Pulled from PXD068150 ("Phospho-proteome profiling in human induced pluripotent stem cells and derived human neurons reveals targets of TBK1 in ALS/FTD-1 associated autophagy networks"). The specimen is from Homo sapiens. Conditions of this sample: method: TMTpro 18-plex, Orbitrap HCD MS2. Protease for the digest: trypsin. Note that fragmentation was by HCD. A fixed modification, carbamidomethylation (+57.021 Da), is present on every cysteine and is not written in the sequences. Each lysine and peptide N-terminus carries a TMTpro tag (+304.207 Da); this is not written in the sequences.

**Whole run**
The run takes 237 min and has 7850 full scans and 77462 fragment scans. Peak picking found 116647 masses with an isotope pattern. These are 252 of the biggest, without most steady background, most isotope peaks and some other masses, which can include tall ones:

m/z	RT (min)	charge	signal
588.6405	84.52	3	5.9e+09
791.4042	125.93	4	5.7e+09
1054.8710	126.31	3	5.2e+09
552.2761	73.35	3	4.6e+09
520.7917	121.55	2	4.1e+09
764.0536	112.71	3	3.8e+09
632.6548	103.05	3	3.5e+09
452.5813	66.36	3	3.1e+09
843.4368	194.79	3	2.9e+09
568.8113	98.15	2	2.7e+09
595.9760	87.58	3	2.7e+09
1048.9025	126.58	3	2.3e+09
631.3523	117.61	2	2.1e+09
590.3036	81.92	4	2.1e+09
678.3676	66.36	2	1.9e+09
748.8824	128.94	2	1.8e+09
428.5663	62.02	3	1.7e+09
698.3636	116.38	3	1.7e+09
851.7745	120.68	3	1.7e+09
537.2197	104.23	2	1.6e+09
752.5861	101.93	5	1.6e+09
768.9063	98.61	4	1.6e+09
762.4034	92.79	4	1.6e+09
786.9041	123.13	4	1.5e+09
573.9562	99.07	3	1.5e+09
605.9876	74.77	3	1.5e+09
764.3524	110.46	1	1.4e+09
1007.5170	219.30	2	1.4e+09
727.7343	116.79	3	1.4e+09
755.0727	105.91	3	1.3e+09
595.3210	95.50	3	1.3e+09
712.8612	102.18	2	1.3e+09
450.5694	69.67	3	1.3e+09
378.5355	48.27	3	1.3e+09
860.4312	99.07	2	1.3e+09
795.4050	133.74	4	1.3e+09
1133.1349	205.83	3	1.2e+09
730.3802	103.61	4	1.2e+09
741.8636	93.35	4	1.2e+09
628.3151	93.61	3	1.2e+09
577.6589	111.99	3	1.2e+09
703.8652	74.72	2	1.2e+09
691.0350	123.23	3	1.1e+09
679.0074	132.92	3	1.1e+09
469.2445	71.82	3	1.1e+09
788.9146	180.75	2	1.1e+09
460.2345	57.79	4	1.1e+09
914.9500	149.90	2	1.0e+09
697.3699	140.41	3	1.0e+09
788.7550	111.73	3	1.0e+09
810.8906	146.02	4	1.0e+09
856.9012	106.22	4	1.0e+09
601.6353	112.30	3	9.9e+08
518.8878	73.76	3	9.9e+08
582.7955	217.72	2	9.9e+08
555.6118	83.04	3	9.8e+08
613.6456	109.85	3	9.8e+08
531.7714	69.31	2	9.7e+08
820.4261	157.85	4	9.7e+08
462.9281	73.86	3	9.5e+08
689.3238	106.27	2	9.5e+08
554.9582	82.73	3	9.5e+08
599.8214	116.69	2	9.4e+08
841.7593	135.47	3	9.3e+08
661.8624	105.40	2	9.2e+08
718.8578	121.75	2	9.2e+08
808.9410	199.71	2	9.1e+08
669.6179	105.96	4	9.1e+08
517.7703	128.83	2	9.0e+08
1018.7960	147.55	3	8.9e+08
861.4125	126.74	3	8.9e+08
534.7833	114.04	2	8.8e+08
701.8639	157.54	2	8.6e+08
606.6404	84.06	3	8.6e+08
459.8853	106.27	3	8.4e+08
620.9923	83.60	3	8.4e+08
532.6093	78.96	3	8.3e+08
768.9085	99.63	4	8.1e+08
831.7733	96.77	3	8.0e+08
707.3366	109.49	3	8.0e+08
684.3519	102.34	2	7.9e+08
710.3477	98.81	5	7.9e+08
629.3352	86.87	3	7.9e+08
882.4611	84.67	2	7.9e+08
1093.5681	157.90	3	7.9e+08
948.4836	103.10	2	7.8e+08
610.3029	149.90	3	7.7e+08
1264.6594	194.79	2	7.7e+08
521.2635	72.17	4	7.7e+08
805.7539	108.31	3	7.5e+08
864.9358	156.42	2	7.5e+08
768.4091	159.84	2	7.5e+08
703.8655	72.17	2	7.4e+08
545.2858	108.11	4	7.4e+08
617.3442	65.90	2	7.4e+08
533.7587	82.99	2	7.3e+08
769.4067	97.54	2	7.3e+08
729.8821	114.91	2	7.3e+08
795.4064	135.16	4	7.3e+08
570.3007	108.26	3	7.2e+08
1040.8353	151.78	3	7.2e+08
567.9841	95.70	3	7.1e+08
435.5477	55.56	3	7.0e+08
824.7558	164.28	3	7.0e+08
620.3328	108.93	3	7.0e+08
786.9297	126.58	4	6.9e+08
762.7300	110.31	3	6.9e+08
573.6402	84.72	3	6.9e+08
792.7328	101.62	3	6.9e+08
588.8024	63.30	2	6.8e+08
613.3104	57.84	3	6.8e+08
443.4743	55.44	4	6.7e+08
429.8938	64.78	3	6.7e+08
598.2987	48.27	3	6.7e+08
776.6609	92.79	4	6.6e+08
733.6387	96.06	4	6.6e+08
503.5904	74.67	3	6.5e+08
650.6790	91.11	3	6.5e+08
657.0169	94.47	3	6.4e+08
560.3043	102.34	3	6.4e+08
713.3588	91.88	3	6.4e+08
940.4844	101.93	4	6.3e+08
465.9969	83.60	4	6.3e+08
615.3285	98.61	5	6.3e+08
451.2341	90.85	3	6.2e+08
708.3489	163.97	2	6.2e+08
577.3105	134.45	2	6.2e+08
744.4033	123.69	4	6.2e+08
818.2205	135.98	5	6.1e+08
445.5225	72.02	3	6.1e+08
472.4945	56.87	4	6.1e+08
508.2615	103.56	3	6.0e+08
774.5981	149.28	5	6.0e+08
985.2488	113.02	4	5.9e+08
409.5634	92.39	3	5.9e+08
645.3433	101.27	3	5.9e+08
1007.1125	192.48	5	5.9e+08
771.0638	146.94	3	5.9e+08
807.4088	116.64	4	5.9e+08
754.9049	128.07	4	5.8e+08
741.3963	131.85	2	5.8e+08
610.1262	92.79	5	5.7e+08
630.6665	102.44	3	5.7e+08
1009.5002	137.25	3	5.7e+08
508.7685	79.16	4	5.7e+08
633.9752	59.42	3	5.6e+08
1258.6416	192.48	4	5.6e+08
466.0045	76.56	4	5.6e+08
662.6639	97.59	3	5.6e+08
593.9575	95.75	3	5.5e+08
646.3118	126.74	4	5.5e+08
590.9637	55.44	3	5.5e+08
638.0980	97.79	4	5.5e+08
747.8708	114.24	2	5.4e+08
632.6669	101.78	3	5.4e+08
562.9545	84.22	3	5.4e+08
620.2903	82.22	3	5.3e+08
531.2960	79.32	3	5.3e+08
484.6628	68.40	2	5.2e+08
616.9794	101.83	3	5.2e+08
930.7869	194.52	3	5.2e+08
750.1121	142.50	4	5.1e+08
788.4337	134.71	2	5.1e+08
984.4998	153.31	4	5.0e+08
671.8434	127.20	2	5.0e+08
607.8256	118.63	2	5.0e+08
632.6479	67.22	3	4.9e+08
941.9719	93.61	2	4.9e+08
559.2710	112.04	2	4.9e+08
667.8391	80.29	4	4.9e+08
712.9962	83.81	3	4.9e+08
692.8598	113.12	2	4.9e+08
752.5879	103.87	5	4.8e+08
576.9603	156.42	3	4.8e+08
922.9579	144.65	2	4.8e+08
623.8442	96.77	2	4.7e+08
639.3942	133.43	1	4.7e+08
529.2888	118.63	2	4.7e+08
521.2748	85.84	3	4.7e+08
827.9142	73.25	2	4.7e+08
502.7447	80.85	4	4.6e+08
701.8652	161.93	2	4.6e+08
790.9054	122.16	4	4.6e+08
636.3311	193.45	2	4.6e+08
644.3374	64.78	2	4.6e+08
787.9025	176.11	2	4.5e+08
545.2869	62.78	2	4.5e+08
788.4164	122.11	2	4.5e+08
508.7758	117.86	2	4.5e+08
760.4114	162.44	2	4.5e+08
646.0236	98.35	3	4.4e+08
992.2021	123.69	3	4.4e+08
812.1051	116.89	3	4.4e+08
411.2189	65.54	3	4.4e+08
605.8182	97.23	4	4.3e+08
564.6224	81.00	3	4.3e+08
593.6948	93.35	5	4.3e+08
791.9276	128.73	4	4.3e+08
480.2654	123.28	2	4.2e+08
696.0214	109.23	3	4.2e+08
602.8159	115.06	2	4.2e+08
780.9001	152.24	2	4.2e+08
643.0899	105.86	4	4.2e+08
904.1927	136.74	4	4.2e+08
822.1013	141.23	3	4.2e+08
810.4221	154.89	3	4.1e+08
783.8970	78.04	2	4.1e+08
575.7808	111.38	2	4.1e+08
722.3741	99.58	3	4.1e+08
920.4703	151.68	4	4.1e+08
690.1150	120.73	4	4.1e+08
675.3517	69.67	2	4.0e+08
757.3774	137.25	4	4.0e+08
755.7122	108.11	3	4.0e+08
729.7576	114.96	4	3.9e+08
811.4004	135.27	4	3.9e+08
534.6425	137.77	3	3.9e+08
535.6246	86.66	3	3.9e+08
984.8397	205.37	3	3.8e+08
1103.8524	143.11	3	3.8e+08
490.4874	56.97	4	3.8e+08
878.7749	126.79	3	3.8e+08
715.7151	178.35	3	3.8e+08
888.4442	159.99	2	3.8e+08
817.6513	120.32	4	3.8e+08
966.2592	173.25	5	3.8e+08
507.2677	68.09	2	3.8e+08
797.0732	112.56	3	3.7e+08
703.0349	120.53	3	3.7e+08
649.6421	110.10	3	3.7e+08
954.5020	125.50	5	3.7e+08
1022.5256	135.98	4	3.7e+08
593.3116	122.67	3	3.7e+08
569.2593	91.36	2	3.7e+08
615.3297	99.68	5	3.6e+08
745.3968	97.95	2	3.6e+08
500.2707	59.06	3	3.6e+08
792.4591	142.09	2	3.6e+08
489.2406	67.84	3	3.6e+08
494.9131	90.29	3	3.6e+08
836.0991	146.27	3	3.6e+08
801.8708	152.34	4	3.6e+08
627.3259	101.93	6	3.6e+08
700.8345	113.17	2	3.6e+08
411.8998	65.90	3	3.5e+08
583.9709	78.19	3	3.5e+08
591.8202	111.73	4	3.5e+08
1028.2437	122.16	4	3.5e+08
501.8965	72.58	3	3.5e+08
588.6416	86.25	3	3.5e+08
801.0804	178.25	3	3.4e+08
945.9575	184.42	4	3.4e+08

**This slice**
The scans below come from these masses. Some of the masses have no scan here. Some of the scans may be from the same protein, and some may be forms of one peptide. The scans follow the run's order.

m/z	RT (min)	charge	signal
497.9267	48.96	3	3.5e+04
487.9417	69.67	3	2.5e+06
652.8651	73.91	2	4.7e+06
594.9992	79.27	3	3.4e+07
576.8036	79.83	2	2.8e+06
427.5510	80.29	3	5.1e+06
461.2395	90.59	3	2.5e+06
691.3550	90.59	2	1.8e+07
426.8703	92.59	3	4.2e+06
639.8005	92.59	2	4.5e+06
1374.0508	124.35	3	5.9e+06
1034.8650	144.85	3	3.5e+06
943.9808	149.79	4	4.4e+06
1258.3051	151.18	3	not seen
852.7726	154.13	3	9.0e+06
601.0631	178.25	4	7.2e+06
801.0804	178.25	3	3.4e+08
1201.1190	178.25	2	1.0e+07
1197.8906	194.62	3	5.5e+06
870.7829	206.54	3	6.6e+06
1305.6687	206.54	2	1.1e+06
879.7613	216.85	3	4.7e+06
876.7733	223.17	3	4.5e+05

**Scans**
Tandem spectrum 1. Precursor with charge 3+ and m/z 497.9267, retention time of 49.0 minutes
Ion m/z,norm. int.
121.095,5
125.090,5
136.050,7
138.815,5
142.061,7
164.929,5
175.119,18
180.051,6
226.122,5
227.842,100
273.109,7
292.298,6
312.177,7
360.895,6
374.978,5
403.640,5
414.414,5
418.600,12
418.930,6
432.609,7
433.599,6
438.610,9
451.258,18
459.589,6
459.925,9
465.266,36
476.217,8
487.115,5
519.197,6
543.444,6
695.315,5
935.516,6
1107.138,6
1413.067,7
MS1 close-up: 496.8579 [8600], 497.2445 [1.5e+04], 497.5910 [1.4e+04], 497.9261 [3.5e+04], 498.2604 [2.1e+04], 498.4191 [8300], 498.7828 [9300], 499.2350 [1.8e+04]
First choice: none found

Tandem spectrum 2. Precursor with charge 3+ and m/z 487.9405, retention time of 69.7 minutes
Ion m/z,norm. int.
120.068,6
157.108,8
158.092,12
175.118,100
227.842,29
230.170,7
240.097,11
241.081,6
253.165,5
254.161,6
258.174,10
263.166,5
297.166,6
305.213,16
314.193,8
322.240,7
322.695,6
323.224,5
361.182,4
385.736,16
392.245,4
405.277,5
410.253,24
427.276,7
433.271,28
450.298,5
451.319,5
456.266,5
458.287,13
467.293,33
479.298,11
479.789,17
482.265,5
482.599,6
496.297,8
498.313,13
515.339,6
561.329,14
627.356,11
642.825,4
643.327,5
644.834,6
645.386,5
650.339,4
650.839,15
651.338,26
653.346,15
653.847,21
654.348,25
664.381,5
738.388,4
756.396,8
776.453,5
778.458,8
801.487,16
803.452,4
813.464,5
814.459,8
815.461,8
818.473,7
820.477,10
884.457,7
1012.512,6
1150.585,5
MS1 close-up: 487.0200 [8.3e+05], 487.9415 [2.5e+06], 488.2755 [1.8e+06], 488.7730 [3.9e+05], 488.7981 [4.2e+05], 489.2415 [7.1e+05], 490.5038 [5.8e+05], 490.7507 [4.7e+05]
First choice: QQQEEALRR - 99%
From: GRB10-interacting GYF protein 2 (GIGYF2, Q6Y7W6)
Identified fragments:
| m/z | ion |
|---|---|
| 157.108 | y1-H2O+ |
| 158.092 | y1-NH3+ |
| 175.118 | y1+ |
| 258.174 | y4++ |
| 305.213 | intact tag |
| 314.193 | y2-NH3+ |
| 322.695 | y5++ |
| 405.277 | a1+ |
| 427.276 | y3-NH3+ |
| 433.271 | b1+ |
| 482.265 | prec-NH3+++ |
| 482.599 | prec-NH3+++ M+1 |
| 498.313 | y4-NH3+ |
| 515.339 | y4+ |
| 561.329 | b2+ |
| 627.356 | y5-NH3+ |
| 756.396 | y6-NH3+ |
| 884.457 | y7-NH3+ |
| 1012.512 | y8-NH3+ |

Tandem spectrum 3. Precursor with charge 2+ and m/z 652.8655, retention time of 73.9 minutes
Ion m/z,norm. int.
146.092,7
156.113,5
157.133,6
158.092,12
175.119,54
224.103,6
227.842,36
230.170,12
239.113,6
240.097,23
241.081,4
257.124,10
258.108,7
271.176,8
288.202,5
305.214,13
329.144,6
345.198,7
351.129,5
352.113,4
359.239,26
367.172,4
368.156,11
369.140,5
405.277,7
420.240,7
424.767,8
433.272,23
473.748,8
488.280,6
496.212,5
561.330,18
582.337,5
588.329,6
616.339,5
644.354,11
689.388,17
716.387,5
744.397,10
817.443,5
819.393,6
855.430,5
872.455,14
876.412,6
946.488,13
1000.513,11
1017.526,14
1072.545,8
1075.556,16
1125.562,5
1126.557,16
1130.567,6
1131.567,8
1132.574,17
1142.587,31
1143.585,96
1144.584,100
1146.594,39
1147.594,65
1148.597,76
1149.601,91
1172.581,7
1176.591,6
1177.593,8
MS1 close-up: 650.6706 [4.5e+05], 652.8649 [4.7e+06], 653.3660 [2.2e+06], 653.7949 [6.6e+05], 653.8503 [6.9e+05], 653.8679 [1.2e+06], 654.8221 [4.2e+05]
First choice: QQQQEALR - 99%
From: GRB10-interacting GYF protein 2 (GIGYF2, Q6Y7W6)
Identified fragments:
| m/z | ion |
|---|---|
| 158.092 | y1-NH3+ |
| 175.119 | y1+ |
| 271.176 | y2-NH3+ |
| 288.202 | y2+ |
| 305.214 | intact tag |
| 329.144 | internal-QEA |
| 359.239 | y3+ |
| 405.277 | a1+ |
| 433.272 | b1+ |
| 488.280 | y4+ |
| 561.330 | b2+ |
| 616.339 | y5+ |
| 644.354 | prec-NH3++ |
| 689.388 | b3+ |
| 744.397 | y6+ |
| 817.443 | b4+ |
| 855.430 | y7-NH3+ |
| 872.455 | y7+ |
| 946.488 | b5+ |
| 1017.526 | b6+ |

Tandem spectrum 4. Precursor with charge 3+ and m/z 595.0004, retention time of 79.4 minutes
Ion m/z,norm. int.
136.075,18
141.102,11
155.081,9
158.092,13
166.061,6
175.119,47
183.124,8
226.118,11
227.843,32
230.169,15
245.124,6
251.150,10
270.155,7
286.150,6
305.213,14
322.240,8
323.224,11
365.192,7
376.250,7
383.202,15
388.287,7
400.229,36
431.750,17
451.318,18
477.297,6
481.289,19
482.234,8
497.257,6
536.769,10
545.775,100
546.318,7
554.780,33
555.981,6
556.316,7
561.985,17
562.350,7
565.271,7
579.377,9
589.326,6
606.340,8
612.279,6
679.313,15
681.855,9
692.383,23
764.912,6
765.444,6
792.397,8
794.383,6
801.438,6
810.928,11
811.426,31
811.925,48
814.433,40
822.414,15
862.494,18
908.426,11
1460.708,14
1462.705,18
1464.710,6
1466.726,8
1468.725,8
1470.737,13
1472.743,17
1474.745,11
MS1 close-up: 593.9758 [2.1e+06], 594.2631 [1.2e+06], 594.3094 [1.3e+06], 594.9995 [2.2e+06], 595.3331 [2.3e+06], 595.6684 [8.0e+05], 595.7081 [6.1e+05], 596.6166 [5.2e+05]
First choice: ATETDKEPQR - 99%
From: Kinesin-like protein KIF1A (KIF1A, Q12756)
Identified fragments:
| m/z | ion |
|---|---|
| 158.092 | y1-NH3+ |
| 175.119 | y1+ |
| 286.150 | y2-NH3+ |
| 305.213 | intact tag |
| 376.250 | b1+ |
| 383.202 | y3-NH3+ |
| 400.229 | y3+ |
| 477.297 | b2+ |
| 481.289 | y5++ |
| 589.326 | y7++ |
| 606.340 | b3+ |
| 692.383 | b7++ |
| 822.414 | b5+ |

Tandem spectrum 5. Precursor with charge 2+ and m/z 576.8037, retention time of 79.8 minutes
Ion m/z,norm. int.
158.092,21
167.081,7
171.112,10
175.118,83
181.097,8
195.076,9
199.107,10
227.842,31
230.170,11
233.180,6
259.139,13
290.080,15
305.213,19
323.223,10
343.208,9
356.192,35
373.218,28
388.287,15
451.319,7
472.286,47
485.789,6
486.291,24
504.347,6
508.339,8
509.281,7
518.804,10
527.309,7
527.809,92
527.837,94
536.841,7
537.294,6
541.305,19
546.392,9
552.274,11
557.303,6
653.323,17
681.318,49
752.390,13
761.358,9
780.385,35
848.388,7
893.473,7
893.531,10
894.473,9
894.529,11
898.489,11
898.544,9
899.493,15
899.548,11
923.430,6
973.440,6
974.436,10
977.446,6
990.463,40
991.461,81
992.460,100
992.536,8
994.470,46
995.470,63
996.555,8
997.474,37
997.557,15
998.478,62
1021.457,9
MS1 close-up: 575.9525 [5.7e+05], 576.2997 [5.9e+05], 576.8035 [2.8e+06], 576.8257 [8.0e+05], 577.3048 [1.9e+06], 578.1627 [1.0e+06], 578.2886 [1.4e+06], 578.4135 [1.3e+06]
First choice: SCEVPTR - 99%
From: Complement decay-accelerating factor (CD55, P08174)
Identified fragments:
| m/z | ion |
|---|---|
| 158.092 | y1-NH3+ |
| 175.118 | y1+ |
| 259.139 | y2-NH3+ |
| 305.213 | intact tag |
| 356.192 | y3-NH3+ |
| 373.218 | y3+ |
| 472.286 | y4+ |
| 552.274 | b2+ |
| 653.323 | a3+ |
| 681.318 | b3+ |
| 752.390 | a4+ |
| 761.358 | y6+ |
| 780.385 | b4+ |

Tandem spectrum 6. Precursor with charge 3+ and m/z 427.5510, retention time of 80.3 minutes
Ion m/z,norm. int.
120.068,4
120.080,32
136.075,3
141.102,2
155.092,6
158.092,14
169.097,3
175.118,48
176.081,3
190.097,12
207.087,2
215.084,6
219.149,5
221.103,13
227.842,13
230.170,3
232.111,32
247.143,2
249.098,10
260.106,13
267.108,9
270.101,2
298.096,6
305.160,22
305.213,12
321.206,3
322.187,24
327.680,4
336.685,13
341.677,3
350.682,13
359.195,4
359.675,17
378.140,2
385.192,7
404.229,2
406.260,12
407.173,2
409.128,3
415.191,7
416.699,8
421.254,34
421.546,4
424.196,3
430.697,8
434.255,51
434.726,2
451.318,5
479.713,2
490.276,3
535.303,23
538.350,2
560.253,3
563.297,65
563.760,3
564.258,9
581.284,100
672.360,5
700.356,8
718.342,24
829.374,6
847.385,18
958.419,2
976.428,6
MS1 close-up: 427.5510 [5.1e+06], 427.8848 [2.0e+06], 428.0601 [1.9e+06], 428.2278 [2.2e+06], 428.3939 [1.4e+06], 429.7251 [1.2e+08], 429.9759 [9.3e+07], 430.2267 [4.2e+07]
First choice: EEHCVFR - 99%
From: Kinesin-like protein KIF1A (KIF1A, Q12756)
Identified fragments:
| m/z | ion |
|---|---|
| 120.080 | immonium F |
| 158.092 | y1-NH3+ |
| 175.118 | y1+ |
| 219.149 | internal-VF-CO |
| 232.111 | internal-CV-CO |
| 247.143 | internal-VF |
| 249.098 | internal-EH-H2O |
| 260.106 | internal-CV |
| 267.108 | internal-EH |
| 270.101 | internal-HC-CO |
| 298.096 | internal-HC |
| 305.160 | y2-NH3+ |
| 305.213 | intact tag |
| 322.187 | y2+ |
| 341.677 | b3-H2O++ |
| 350.682 | b3++ |
| 359.675 | y5++ |
| 404.229 | y3-NH3+ |
| 406.260 | a1+ |
| 407.173 | internal-CVF |
| 415.191 | y6-H2O++ |
| 421.254 | y3+ |
| 421.546 | prec-H2O+++ |
| 424.196 | y6++ |
| 430.697 | b4++ |
| 434.255 | b1+ |
| 535.303 | a2+ |
| 563.297 | b2+ |
| 564.258 | y4-NH3+ |
| 581.284 | y4+ |
| 672.360 | a3+ |
| 700.356 | b3+ |
| 718.342 | y5+ |
| 829.374 | y6-H2O+ |
| 847.385 | y6+ |

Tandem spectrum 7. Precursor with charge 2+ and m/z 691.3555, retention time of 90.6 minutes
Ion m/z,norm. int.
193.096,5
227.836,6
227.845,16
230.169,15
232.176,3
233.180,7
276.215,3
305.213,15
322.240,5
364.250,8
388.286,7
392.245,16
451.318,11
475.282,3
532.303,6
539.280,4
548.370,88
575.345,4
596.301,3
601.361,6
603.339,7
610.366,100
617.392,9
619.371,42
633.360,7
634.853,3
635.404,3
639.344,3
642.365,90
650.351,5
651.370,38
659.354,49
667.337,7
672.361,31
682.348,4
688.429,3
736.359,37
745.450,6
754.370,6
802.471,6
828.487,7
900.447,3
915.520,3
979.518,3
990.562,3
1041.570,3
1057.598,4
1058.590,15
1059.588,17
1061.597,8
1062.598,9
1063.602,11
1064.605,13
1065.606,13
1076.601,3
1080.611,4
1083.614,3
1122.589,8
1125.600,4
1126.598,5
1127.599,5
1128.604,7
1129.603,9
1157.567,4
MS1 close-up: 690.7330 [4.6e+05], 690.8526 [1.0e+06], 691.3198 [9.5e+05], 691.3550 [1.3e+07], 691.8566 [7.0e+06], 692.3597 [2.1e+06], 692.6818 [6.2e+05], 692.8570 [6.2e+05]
First choice: SM[+15.9949]GAS[+79.9663]PK - 99%
From: E3 ubiquitin-protein ligase HECW2 (HECW2, Q9P2P5)
Identified fragments:
| m/z | ion |
|---|---|
| 305.213 | intact tag |
| 364.250 | a1+ |
| 392.245 | b1+ |
| 451.318 | y1+ |
| 475.282 | b2-CH4SO+ |
| 532.303 | b3-CH4SO+ |
| 539.280 | b2+ |
| 548.370 | y2+ |
| 596.301 | b3+ |
| 603.339 | b4-CH4SO+ |
| 617.392 | y3-H3PO4+ |
| 639.344 | a4+ |
| 642.365 | prec-H3PO4++ |
| 659.354 | prec-CH4SO++ |
| 667.337 | b4+ |
| 682.348 | prec-H2O++ |
| 688.429 | y4-H3PO4+ |
| 736.359 | b5-H3PO4+ |
| 745.450 | y5-H3PO4+ |

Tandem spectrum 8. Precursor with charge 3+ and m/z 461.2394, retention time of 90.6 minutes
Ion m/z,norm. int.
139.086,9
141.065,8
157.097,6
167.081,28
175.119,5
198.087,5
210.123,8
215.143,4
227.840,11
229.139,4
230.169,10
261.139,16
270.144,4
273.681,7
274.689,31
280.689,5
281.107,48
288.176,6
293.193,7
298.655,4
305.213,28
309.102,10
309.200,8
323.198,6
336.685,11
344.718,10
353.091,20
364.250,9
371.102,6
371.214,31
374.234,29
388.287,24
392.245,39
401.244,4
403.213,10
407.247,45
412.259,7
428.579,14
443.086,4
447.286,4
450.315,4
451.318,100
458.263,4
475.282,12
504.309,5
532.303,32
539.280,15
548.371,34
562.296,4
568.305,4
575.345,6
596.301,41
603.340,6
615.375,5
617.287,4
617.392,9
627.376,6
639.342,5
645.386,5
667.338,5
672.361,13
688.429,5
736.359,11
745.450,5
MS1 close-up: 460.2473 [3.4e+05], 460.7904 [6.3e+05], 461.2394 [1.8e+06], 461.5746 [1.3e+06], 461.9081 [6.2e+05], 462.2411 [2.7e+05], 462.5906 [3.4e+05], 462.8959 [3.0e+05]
Same neutral mass as scan 7, at another charge and at about the same time. Shared peaks include scan 7's b1+, b2+, b3+, b4+, y1+ and y2+.
First choice: SM[+15.9949]GAS[+79.9663]PK - 99%
From: E3 ubiquitin-protein ligase HECW2 (HECW2, Q9P2P5)
Identified fragments:
| m/z | ion |
|---|---|
| 274.689 | y2++ |
| 305.213 | intact tag |
| 309.200 | y3-H3PO4++ |
| 344.718 | y4-H3PO4++ |
| 364.250 | a1+ |
| 392.245 | b1+ |
| 428.579 | prec-H3PO4+++ |
| 451.318 | y1+ |
| 475.282 | b2-CH4SO+ |
| 532.303 | b3-CH4SO+ |
| 539.280 | b2+ |
| 548.371 | y2+ |
| 568.305 | a3+ |
| 596.301 | b3+ |
| 603.340 | b4-CH4SO+ |
| 617.392 | y3-H3PO4+ |
| 639.342 | a4+ |
| 667.338 | b4+ |
| 688.429 | y4-H3PO4+ |
| 736.359 | b5-H3PO4+ |
| 745.450 | y5-H3PO4+ |

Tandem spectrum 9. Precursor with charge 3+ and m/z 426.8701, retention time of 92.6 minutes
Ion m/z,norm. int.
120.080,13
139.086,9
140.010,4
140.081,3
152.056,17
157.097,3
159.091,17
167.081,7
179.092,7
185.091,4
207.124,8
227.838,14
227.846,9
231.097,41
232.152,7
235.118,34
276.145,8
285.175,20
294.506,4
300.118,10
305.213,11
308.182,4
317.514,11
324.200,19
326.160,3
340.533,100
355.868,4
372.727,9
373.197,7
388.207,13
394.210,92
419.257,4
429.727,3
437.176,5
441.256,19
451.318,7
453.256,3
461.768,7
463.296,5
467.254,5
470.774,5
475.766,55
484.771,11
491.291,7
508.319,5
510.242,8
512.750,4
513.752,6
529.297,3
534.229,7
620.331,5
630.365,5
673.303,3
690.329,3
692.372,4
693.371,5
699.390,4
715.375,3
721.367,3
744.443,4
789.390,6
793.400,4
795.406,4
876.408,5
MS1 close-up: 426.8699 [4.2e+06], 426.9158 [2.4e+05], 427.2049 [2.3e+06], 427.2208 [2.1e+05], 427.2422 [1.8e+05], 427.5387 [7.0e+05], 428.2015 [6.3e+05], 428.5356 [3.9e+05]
First choice: WRPHS[+79.9663]PD - 98%
From: GRB10-interacting GYF protein 2 (GIGYF2, Q6Y7W6)
Identified fragments:
| m/z | ion |
|---|---|
| 159.091 | immonium W |
| 207.124 | internal-PH-CO |
| 231.097 | y2+ |
| 235.118 | internal-PH |
| 300.118 | y3-H3PO4+ |
| 305.213 | intact tag |
| 324.200 | b2++ |
| 372.727 | b3++ |
| 394.210 | prec-H3PO4+++ |
| 437.176 | y4-H3PO4+ |
| 441.256 | b4++ |
| 463.296 | a1+ |
| 475.766 | b5-H3PO4++ |
| 491.291 | b1+ |
| 534.229 | y5-H3PO4+ |
| 630.365 | b2-NH3+ |
| 690.329 | y6-H3PO4+ |
| 744.443 | b3+ |

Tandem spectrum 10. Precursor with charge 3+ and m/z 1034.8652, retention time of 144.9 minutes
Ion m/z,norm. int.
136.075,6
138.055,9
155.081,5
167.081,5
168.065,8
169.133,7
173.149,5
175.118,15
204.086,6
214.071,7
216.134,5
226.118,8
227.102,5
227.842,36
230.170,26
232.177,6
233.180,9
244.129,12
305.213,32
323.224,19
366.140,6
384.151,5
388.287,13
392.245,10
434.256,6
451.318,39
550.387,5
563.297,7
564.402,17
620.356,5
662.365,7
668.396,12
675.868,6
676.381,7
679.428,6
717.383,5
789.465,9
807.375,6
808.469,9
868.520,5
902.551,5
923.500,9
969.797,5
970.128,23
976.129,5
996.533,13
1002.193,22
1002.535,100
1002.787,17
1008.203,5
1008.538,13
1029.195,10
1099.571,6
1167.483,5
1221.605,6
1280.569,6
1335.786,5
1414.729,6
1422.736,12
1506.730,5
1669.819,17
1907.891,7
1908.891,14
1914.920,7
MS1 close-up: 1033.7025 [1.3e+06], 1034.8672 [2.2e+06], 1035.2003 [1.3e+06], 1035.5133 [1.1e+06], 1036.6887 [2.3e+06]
First choice: SVS[+79.9663]NGTAKPATSENFDEDLK - 65%; alternatively SVSNGT[+79.9663]AKPATSENFDEDLK - 20%
These differ only in where the modification sits.
From: Transmembrane protein 87B (TMEM87B, Q96K49)
Identified fragments under the best match:
| m/z | ion |
|---|---|
| 305.213 | intact tag |
| 392.245 | b1+ |
| 451.318 | y1+ |
| 564.402 | y2+ |
| 668.396 | b8-H3PO4++ |
| 679.428 | y3+ |
| 717.383 | b8++ |
| 808.469 | y4+ |
| 923.500 | y5+ |
| 1029.195 | prec-NH3+++ |
| 1335.786 | b8-H3PO4+ |
| 1669.819 | y12+ |

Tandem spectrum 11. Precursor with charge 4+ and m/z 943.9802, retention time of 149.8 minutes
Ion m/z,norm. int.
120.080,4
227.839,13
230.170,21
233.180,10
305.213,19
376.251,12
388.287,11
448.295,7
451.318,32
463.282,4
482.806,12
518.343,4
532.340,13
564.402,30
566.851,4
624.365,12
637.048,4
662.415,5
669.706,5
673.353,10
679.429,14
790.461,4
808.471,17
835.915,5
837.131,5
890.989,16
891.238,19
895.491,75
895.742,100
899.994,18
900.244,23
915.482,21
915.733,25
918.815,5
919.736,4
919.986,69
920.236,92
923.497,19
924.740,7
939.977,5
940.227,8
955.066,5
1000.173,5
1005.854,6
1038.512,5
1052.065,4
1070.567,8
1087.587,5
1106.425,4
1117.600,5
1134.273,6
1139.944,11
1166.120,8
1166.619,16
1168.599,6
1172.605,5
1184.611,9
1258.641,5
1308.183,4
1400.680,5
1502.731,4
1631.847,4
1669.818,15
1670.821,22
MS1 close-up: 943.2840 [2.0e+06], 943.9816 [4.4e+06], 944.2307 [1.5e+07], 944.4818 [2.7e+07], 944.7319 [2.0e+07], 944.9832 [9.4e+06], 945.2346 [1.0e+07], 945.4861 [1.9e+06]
First choice: ASKS[+79.9663]VS[+79.9663]NGTAKPATSENFDEDLK - 70%; alternatively ASKS[+79.9663]VSNGT[+79.9663]AKPATSENFDEDLK - 20%
These differ only in where the modification sits.
From: Transmembrane protein 87B (TMEM87B, Q96K49)
Identified fragments under the best match:
| m/z | ion |
|---|---|
| 120.080 | immonium F |
| 305.213 | intact tag |
| 376.251 | b1+ |
| 448.295 | b3++ |
| 451.318 | y1+ |
| 463.282 | b2+ |
| 482.806 | b4-H3PO4++ |
| 532.340 | b5-H3PO4++ |
| 564.402 | y2+ |
| 662.415 | internal-GTAK |
| 679.429 | y3+ |
| 790.461 | y4-H2O+ |
| 808.471 | y4+ |
| 923.497 | y5+ |
| 1070.567 | y6+ |
| 1166.120 | y16++ |
| 1166.619 | y16++ M+1 |
| 1184.611 | y7+ |
| 1400.680 | y9+ |
| 1669.818 | y12+ |
| 1670.821 | y12+ M+1 |

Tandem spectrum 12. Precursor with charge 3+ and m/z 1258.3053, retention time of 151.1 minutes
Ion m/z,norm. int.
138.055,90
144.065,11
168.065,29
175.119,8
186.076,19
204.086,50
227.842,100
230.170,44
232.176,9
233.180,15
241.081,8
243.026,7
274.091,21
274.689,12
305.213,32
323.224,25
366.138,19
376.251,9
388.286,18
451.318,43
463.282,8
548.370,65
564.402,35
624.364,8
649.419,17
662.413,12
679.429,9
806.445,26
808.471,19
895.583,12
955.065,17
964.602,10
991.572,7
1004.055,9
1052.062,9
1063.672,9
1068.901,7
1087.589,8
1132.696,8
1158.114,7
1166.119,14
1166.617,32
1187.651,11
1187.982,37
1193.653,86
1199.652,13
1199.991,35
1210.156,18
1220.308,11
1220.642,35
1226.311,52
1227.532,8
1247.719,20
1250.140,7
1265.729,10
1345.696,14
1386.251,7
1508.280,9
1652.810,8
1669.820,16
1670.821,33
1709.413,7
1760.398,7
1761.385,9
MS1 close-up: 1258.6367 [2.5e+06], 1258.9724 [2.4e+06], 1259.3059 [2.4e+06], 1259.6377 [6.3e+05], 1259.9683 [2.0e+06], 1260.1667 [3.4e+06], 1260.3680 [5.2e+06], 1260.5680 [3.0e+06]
First choice: ASKS[+79.9663]VS[+79.9663]NGTAKPATSENFDEDLK - 65%; alternatively ASKSVS[+79.9663]NGT[+79.9663]AKPATSENFDEDLK - 15%; alternatively ASKS[+79.9663]VSNGT[+79.9663]AKPATSENFDEDLK - 15%
These differ only in where the modification sits.
From: Transmembrane protein 87B (TMEM87B, Q96K49)
Identified fragments under the best match:
| m/z | ion |
|---|---|
| 305.213 | intact tag |
| 376.251 | b1+ |
| 451.318 | y1+ |
| 463.282 | b2+ |
| 564.402 | y2+ |
| 679.429 | y3+ |
| 808.471 | y4+ |
| 895.583 | b3+ |
| 964.602 | b4-H3PO4+ |
| 1063.672 | b5-H3PO4+ |
| 1166.119 | y16++ |
| 1166.617 | y16++ M+1 |
| 1669.820 | y12+ |

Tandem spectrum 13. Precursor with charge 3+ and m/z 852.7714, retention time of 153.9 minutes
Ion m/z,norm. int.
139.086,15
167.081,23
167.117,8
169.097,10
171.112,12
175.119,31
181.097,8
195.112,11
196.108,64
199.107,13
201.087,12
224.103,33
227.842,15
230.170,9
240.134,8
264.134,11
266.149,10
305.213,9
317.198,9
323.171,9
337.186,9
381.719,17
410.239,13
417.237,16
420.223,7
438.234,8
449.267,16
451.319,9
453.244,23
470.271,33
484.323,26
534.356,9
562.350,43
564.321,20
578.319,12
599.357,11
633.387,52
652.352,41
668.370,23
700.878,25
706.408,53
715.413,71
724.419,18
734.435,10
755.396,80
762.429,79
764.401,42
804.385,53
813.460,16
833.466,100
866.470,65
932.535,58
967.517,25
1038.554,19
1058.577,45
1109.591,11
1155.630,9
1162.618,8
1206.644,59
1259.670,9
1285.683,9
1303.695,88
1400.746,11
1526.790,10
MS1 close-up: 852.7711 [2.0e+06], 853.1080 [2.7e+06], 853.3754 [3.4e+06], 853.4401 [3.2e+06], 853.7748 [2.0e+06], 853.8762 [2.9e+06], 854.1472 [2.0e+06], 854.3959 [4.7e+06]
First choice: GSLAEAVGS[+79.9663]PPPAATPTPTPPTR - 99%
From: Epsin-1 (EPN1, Q9Y6I3)
Identified fragments:
| m/z | ion |
|---|---|
| 167.117 | internal-PP-CO |
| 169.097 | internal-PA |
| 171.112 | internal-AV |
| 175.119 | y1+ |
| 181.097 | internal-TP-H2O |
| 195.112 | internal-PP |
| 199.107 | internal-TP |
| 201.087 | internal-AE |
| 240.134 | internal-PAA |
| 266.149 | internal-PPA |
| 305.213 | intact tag |
| 337.186 | internal-PPAA |
| 438.234 | internal-PPAAT |
| 449.267 | b2+ |
| 453.244 | y4-NH3+ |
| 470.271 | y4+ |
| 534.356 | a3+ |
| 562.350 | b3+ |
| 633.387 | b4+ |
| 652.352 | y13++ |
| 668.370 | y6+ |
| 700.878 | y14++ |
| 734.435 | a5+ |
| 762.429 | b5+ |
| 833.466 | b6+ |
| 866.470 | y8+ |
| 932.535 | b7+ |
| 967.517 | y9+ |
| 1038.554 | y10+ |
| 1058.577 | b9-H3PO4+ |
| 1109.591 | y11+ |
| 1155.630 | b10-H3PO4+ |
| 1206.644 | y12+ |
| 1285.683 | y13-H2O+ |
| 1303.695 | y13+ |
| 1400.746 | y14+ |
| 1526.790 | y16-H3PO4+ |

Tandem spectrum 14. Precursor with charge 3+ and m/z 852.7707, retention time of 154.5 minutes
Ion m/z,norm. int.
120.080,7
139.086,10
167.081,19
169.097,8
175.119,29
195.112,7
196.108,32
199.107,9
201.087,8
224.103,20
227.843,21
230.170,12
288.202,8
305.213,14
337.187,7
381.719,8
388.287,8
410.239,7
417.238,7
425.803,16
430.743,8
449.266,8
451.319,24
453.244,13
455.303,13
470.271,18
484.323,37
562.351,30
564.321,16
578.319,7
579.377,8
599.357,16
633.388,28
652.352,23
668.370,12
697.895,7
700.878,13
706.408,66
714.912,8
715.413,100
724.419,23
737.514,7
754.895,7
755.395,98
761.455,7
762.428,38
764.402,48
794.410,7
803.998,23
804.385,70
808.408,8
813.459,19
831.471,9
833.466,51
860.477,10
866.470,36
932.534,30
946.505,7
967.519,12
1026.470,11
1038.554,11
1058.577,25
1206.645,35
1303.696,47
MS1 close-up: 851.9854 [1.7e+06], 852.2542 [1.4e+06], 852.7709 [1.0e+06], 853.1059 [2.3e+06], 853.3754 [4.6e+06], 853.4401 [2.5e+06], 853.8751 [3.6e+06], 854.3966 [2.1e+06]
The same precursor as scan 13. Recurring here: scan 13's y6+, y8+, y9+, y10+, y12+, y13+, y13++ and y14++.
First choice: GSLAEAVGS[+79.9663]PPPAATPTPTPPTR - 99%
From: Epsin-1 (EPN1, Q9Y6I3)
Identified fragments:
| m/z | ion |
|---|---|
| 175.119 | y1+ |
| 305.213 | intact tag |
| 337.187 | internal-PPAA |
| 449.266 | b2+ |
| 453.244 | y4-NH3+ |
| 470.271 | y4+ |
| 562.351 | b3+ |
| 633.388 | b4+ |
| 652.352 | y13++ |
| 668.370 | y6+ |
| 700.878 | y14++ |
| 762.428 | b5+ |
| 833.466 | b6+ |
| 866.470 | y8+ |
| 932.534 | b7+ |
| 967.519 | y9+ |
| 1038.554 | y10+ |
| 1058.577 | b9-H3PO4+ |
| 1206.645 | y12+ |
| 1303.696 | y13+ |

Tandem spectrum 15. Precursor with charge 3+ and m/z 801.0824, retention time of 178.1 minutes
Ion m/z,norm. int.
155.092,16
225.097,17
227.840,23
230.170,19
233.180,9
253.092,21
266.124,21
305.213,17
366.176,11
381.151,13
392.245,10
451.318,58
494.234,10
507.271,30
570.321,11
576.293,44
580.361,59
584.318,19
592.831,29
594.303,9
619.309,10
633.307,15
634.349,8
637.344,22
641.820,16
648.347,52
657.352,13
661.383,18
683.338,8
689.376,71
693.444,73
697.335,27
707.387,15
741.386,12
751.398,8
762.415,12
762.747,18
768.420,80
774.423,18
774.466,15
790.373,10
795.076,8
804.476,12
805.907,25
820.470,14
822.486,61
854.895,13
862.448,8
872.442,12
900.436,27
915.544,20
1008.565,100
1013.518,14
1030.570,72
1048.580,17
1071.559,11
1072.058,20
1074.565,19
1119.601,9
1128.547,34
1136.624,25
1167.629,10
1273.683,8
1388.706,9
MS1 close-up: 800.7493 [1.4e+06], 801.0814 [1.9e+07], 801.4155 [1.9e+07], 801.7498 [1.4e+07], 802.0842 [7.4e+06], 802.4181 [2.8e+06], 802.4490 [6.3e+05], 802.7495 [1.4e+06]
First choice: SDS[+79.9663]LILDHQWELEK - 99%
From: Kinesin-like protein KIF1A (KIF1A, Q12756)
Identified fragments:
| m/z | ion |
|---|---|
| 225.097 | internal-DH-CO |
| 253.092 | internal-DH |
| 266.124 | internal-HQ |
| 305.213 | intact tag |
| 366.176 | internal-LDH |
| 381.151 | internal-DHQ |
| 392.245 | b1+ |
| 451.318 | y1+ |
| 494.234 | internal-LDHQ |
| 507.271 | b2+ |
| 576.293 | b3-H3PO4+ |
| 580.361 | y2+ |
| 584.318 | b8-H3PO4++ |
| 633.307 | b8++ |
| 637.344 | y7++ |
| 648.347 | b9-H3PO4++ |
| 689.376 | b4-H3PO4+ |
| 693.444 | y3+ |
| 697.335 | b9++ |
| 741.386 | b10-H3PO4++ |
| 751.398 | y9++ |
| 768.420 | prec-H3PO4+++ |
| 790.373 | b10++ |
| 795.076 | prec-H2O+++ |
| 804.476 | y4-H2O+ |
| 805.907 | b11-H3PO4++ |
| 822.486 | y4+ |
| 854.895 | b11++ |
| 862.448 | b12-H3PO4++ |
| 872.442 | a5+ |
| 900.436 | b5+ |
| 915.544 | b6-H3PO4+ |
| 1008.565 | y5+ |
| 1013.518 | b6+ |
| 1030.570 | b7-H3PO4+ |
| 1119.601 | y6-NH3+ |
| 1128.547 | b7+ |
| 1136.624 | y6+ |
| 1167.629 | b8-H3PO4+ |
| 1273.683 | y7+ |
| 1388.706 | y8+ |

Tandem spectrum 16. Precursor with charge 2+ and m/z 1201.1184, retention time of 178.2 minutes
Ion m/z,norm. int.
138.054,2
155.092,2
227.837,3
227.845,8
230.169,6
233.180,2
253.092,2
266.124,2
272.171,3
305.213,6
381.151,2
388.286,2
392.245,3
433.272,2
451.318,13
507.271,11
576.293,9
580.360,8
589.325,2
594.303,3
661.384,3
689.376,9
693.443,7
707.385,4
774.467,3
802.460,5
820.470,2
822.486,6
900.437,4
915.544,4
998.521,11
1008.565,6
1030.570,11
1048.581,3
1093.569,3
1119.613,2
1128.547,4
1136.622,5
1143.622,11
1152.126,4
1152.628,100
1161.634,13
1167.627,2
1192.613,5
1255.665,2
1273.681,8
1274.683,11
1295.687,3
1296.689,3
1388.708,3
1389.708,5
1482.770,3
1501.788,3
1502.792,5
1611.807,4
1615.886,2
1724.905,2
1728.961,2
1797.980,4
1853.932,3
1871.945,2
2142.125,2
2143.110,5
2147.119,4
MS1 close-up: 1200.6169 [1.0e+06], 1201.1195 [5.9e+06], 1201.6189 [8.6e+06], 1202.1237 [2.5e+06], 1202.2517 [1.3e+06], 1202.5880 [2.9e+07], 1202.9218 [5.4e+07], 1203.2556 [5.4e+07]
Same neutral mass as scan 15, in a different charge state and at about the same time. Recurring here: scan 15's y1+, y2+, y3+, y4+, y5+, y6+, y7+ and y8+.
First choice: SDS[+79.9663]LILDHQWELEK - 99%
From: Kinesin-like protein KIF1A (KIF1A, Q12756)
Identified fragments:
| m/z | ion |
|---|---|
| 305.213 | intact tag |
| 381.151 | internal-DHQ |
| 392.245 | b1+ |
| 451.318 | y1+ |
| 507.271 | b2+ |
| 576.293 | b3-H3PO4+ |
| 580.360 | y2+ |
| 689.376 | b4-H3PO4+ |
| 693.443 | y3+ |
| 802.460 | b5-H3PO4+ |
| 822.486 | y4+ |
| 900.437 | b5+ |
| 915.544 | b6-H3PO4+ |
| 1008.565 | y5+ |
| 1030.570 | b7-H3PO4+ |
| 1128.547 | b7+ |
| 1136.622 | y6+ |
| 1152.126 | prec-H3PO4++ |
| 1167.627 | b8-H3PO4+ |
| 1255.665 | y7-H2O+ |
| 1273.681 | y7+ |
| 1274.683 | y7+ M+1 |
| 1295.687 | b9-H3PO4+ |
| 1296.689 | b9-H3PO4+ M+1 |
| 1388.708 | y8+ |
| 1389.708 | y8+ M+1 |
| 1501.788 | y9+ |
| 1502.792 | y9+ M+1 |

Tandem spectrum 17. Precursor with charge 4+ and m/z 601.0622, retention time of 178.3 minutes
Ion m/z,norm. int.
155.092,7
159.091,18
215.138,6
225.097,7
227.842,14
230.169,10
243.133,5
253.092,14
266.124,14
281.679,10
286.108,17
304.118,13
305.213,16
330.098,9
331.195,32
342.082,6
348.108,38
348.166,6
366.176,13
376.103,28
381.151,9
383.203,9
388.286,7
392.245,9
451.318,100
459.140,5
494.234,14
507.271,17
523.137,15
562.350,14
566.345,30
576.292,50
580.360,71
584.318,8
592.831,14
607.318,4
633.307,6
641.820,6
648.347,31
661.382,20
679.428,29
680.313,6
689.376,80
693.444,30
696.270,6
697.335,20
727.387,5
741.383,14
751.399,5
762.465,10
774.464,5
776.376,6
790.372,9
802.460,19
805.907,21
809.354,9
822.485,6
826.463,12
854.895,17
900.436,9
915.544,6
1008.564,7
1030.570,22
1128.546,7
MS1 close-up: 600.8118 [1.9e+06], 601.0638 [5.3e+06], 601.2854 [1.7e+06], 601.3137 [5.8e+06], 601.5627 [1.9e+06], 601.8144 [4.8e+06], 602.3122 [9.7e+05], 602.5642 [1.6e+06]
Same neutral mass as scan 16, in a different charge state and at about the same time. Recurring here: that scan's b2+, b5+, b7+, y1+, y2+, y3+, y4+ and y5+.
First choice: SDS[+79.9663]LILDHQWELEK - 99%
From: Kinesin-like protein KIF1A (KIF1A, Q12756)
Identified fragments:
| m/z | ion |
|---|---|
| 159.091 | immonium W |
| 215.138 | internal-EL-CO |
| 225.097 | internal-DH-CO |
| 243.133 | internal-EL |
| 253.092 | internal-DH |
| 266.124 | internal-HQ |
| 281.679 | y2-H2O++ |
| 305.213 | intact tag |
| 366.176 | internal-LDH |
| 381.151 | internal-DHQ |
| 392.245 | b1+ |
| 451.318 | y1+ |
| 494.234 | internal-LDHQ |
| 507.271 | b2+ |
| 562.350 | y2-H2O+ |
| 576.292 | b3-H3PO4+ |
| 580.360 | y2+ |
| 584.318 | b8-H3PO4++ |
| 633.307 | b8++ |
| 648.347 | b9-H3PO4++ |
| 689.376 | b4-H3PO4+ |
| 693.444 | y3+ |
| 697.335 | b9++ |
| 741.383 | b10-H3PO4++ |
| 751.399 | y9++ |
| 790.372 | b10++ |
| 802.460 | b5-H3PO4+ |
| 805.907 | b11-H3PO4++ |
| 822.485 | y4+ |
| 854.895 | b11++ |
| 900.436 | b5+ |
| 915.544 | b6-H3PO4+ |
| 1008.564 | y5+ |
| 1030.570 | b7-H3PO4+ |
| 1128.546 | b7+ |

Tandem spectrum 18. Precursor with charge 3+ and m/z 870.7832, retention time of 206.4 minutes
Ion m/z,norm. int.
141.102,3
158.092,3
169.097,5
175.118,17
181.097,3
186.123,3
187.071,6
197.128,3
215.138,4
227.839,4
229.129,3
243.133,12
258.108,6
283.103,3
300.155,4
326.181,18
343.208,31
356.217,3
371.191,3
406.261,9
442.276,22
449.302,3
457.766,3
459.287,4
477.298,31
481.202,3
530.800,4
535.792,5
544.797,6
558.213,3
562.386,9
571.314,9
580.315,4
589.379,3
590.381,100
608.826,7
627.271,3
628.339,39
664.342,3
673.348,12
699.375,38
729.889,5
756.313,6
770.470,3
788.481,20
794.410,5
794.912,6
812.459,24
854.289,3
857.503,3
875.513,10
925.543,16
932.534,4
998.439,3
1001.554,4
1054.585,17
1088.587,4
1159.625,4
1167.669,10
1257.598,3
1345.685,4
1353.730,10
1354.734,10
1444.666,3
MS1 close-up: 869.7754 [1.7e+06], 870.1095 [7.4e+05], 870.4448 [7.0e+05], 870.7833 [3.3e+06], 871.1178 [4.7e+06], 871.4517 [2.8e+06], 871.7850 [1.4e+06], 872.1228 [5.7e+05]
First choice: TALPTSGS[+79.9663]SAGELELLAGEVPAR - 70%; alternatively TALPTSGSS[+79.9663]AGELELLAGEVPAR - 25%
These differ only in where the modification sits.
From: Epsin-1 (EPN1, Q9Y6I3)
Identified fragments under the best match:
| m/z | ion |
|---|---|
| 141.102 | internal-PA-CO |
| 158.092 | y1-NH3+ |
| 169.097 | internal-PA |
| 175.118 | y1+ |
| 187.071 | internal-GE |
| 197.128 | internal-VP |
| 215.138 | internal-EL-CO |
| 229.129 | y2-NH3+ |
| 243.133 | internal-EL |
| 258.108 | internal-AGE |
| 300.155 | internal-GEL |
| 326.181 | y3-NH3+ |
| 343.208 | y3+ |
| 356.217 | internal-LEL |
| 371.191 | internal-AGEL |
| 406.261 | b1+ |
| 442.276 | y4+ |
| 449.302 | a2+ |
| 459.287 | b2-H2O+ |
| 477.298 | b2+ |
| 562.386 | a3+ |
| 571.314 | y5+ |
| 590.381 | b3+ |
| 628.339 | y6+ |
| 699.375 | y7+ |
| 770.470 | b5-H2O+ |
| 788.481 | b5+ |
| 812.459 | y8+ |
| 857.503 | b6-H2O+ |
| 875.513 | b6+ |
| 925.543 | y9+ |
| 932.534 | b7+ |
| 1001.554 | b8-H3PO4+ |
| 1054.585 | y10+ |
| 1088.587 | b9-H3PO4+ |
| 1159.625 | b10-H3PO4+ |
| 1167.669 | y11+ |
| 1257.598 | b10+ |
| 1345.685 | b12-H3PO4+ |
| 1353.730 | y13+ |
| 1354.734 | y13+ M+1 |

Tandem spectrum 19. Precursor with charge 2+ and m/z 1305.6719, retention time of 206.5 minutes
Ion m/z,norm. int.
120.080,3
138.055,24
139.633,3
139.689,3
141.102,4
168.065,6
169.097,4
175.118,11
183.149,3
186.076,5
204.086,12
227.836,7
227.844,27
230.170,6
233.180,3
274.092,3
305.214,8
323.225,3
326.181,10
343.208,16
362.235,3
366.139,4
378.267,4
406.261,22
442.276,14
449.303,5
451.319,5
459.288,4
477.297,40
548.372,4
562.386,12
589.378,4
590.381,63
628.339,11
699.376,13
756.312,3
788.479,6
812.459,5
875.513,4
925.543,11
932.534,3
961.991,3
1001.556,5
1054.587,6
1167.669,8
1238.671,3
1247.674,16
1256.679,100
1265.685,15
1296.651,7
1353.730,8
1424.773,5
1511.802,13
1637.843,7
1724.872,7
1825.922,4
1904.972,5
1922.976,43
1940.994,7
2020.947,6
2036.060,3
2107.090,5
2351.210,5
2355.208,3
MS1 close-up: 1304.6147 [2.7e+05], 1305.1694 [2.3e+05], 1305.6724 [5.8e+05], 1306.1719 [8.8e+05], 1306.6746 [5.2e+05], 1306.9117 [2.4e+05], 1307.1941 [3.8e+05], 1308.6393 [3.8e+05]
First choice: TALPTSGS[+79.9663]SAGELELLAGEVPAR - 95%
From: Epsin-1 (EPN1, Q9Y6I3)
Identified fragments:
| m/z | ion |
|---|---|
| 141.102 | internal-PA-CO |
| 169.097 | internal-PA |
| 175.118 | y1+ |
| 305.214 | intact tag |
| 326.181 | y3-NH3+ |
| 343.208 | y3+ |
| 378.267 | a1+ |
| 406.261 | b1+ |
| 442.276 | y4+ |
| 449.303 | a2+ |
| 459.288 | b2-H2O+ |
| 477.297 | b2+ |
| 562.386 | a3+ |
| 590.381 | b3+ |
| 628.339 | y6+ |
| 699.376 | y7+ |
| 788.479 | b5+ |
| 812.459 | y8+ |
| 875.513 | b6+ |
| 925.543 | y9+ |
| 932.534 | b7+ |
| 961.991 | y20-H3PO4++ |
| 1001.556 | b8-H3PO4+ |
| 1054.587 | y10+ |
| 1167.669 | y11+ |
| 1256.679 | prec-H3PO4++ |
| 1296.651 | prec-H2O++ |
| 1353.730 | y13+ |
| 1424.773 | y14+ |
| 1511.802 | y15+ |
| 1637.843 | y17-H3PO4+ |
| 1724.872 | y18-H3PO4+ |
| 1825.922 | y19-H3PO4+ |
| 1922.976 | y20-H3PO4+ |
| 2020.947 | y20+ |
| 2036.060 | y21-H3PO4+ |
| 2107.090 | y22-H3PO4+ |

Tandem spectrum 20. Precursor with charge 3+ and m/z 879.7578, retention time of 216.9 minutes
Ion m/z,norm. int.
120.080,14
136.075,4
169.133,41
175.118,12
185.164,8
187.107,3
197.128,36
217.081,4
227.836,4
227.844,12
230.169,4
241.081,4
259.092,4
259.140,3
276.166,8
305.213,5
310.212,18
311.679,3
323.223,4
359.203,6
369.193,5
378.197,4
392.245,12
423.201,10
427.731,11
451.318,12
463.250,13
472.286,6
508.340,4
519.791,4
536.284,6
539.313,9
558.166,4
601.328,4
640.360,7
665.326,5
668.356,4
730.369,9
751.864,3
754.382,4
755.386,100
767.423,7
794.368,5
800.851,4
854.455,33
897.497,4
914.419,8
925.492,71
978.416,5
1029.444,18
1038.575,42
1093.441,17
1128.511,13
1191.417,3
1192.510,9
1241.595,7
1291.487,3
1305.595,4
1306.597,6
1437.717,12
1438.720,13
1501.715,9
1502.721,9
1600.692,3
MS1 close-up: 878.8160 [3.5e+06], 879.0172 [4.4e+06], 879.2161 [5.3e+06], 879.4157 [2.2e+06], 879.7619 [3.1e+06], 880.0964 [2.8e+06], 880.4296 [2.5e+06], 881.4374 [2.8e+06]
First choice: SFTDVALPVLVDS[+79.9663]DEEIM[+15.9949]TR - 99%
From: Transmembrane protein 87B (TMEM87B, Q96K49)
Identified fragments:
| m/z | ion |
|---|---|
| 120.080 | immonium F |
| 169.133 | internal-PV-CO |
| 175.118 | y1+ |
| 197.128 | internal-PV |
| 217.081 | internal-TD |
| 241.081 | internal-EE-H2O |
| 259.092 | internal-EE |
| 259.140 | y2-NH3+ |
| 276.166 | y2+ |
| 305.213 | intact tag |
| 310.212 | internal-LPV |
| 359.203 | y3-CH4SO+ |
| 392.245 | b1+ |
| 423.201 | y3+ |
| 472.286 | y4-CH4SO+ |
| 536.284 | y4+ |
| 539.313 | b2+ |
| 601.328 | y5-CH4SO+ |
| 640.360 | b3+ |
| 665.326 | y5+ |
| 730.369 | y6-CH4SO+ |
| 755.386 | b4+ |
| 794.368 | y6+ |
| 854.455 | b5+ |
| 897.497 | a6+ |
| 925.492 | b6+ |
| 978.416 | y8-H3PO4+ |
| 1038.575 | b7+ |
| 1093.441 | y9-H3PO4+ |
| 1191.417 | y9+ |
| 1192.510 | y10-H3PO4+ |
| 1305.595 | y11-H3PO4+ |
| 1306.597 | y11-H3PO4+ M+1 |
| 1501.715 | y13-H3PO4+ |
| 1502.721 | y13-H3PO4+ M+1 |

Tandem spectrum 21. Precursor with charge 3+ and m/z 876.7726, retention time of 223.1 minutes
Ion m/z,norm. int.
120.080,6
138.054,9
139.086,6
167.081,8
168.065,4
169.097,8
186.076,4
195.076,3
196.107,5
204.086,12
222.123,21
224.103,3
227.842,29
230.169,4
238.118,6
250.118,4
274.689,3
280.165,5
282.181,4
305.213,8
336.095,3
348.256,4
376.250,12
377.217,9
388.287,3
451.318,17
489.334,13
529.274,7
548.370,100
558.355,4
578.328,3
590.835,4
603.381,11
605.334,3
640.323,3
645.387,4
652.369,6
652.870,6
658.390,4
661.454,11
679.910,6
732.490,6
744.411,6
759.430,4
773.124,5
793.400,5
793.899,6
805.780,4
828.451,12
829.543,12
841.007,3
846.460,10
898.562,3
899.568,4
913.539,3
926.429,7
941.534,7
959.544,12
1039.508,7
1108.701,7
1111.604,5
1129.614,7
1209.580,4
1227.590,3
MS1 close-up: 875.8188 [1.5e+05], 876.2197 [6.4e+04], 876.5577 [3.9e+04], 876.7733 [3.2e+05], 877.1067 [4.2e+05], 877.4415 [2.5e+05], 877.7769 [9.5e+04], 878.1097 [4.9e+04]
First choice: ALS[+79.9663]SGGSITS[+79.9663]PPLS[+79.9663]PALPK - 55%; alternatively ALSS[+79.9663]GGSITS[+79.9663]PPLS[+79.9663]PALPK - 40%
These differ only in where the modification sits.
From: GRB10-interacting GYF protein 2 (GIGYF2, Q6Y7W6)
Identified fragments under the best match:
| m/z | ion |
|---|---|
| 169.097 | internal-PA |
| 274.689 | y2++ |
| 282.181 | internal-PAL |
| 305.213 | intact tag |
| 336.095 | internal-S[+79.9663]PA |
| 348.256 | a1+ |
| 376.250 | b1+ |
| 451.318 | y1+ |
| 489.334 | b2+ |
| 548.370 | y2+ |
| 558.355 | b3-H3PO4+ |
| 603.381 | y9-H3PO4++ |
| 645.387 | b4-H3PO4+ |
| 652.369 | y9++ |
| 652.870 | y9++ M+1 |
| 661.454 | y3+ |
| 732.490 | y4+ |
| 759.430 | b6-H3PO4+ |
| 829.543 | y5+ |
| 846.460 | b7-H3PO4+ |
| 898.562 | y6-H3PO4+ |
| 926.429 | b7-H2O+ |
| 959.544 | b8-H3PO4+ |
| 1039.508 | b8-H2O+ |
| 1108.701 | y8-H3PO4+ |
| 1227.590 | b10-H3PO4+ |

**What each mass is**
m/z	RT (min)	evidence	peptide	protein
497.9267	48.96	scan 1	no label	-
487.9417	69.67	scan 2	QQQEEALRR	GIGYF2
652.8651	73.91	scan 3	QQQQEALR	GIGYF2
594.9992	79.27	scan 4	ATETDKEPQR	KIF1A
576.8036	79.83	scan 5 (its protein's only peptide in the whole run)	SCEVPTR	CD55 (rests on one peptide)
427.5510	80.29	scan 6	EEHCVFR	KIF1A
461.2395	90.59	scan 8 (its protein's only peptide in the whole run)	SM[+15.9949]GAS[+79.9663]PK	HECW2 (rests on one peptide)
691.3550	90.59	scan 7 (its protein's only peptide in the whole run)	SM[+15.9949]GAS[+79.9663]PK	HECW2 (rests on one peptide)
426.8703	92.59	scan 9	WRPHS[+79.9663]PD	GIGYF2
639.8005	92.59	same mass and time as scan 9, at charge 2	WRPHS[+79.9663]PD	GIGYF2
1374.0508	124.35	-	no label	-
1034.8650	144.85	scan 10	SVS[+79.9663]NGTAKPATSENFDEDLK (site uncertain)	TMEM87B
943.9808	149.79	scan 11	ASKS[+79.9663]VS[+79.9663]NGTAKPATSENFDEDLK (site uncertain)	TMEM87B
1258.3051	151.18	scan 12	ASKS[+79.9663]VS[+79.9663]NGTAKPATSENFDEDLK (site uncertain)	TMEM87B
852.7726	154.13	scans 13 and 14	GSLAEAVGS[+79.9663]PPPAATPTPTPPTR	EPN1
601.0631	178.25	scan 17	SDS[+79.9663]LILDHQWELEK	KIF1A
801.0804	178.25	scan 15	SDS[+79.9663]LILDHQWELEK	KIF1A
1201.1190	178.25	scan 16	SDS[+79.9663]LILDHQWELEK	KIF1A
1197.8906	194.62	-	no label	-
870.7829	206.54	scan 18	TALPTSGS[+79.9663]SAGELELLAGEVPAR (site uncertain)	EPN1
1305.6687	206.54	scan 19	TALPTSGS[+79.9663]SAGELELLAGEVPAR	EPN1
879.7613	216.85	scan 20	SFTDVALPVLVDS[+79.9663]DEEIM[+15.9949]TR	TMEM87B
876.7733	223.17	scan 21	ALS[+79.9663]SGGSITS[+79.9663]PPLS[+79.9663]PALPK (site uncertain)	GIGYF2

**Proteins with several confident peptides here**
- Scans 2, 3, 9 and 21: 4 peptides of GRB10-interacting GYF protein 2 (GIGYF2, Q6Y7W6). These scans cover residues 17-35, 232-238, 814-822 and 900-907 of its 1299 residues.
- Scans 4, 6, 15, 16 and 17: 3 peptides of Kinesin-like protein KIF1A (KIF1A, Q12756). These scans cover residues 538-544, 1368-1381 and 1552-1561 of its 1690 residues.
- Scans 10, 11, 12 and 20: 3 peptides of Transmembrane protein 87B (TMEM87B, Q96K49). These scans cover residues 491-513 and 522-541 of its 555 residues.
- Scans 13, 14, 18 and 19: 2 peptides of Epsin-1 (EPN1, Q9Y6I3). These scans cover residues 412-434 and 446-468 of its 576 residues.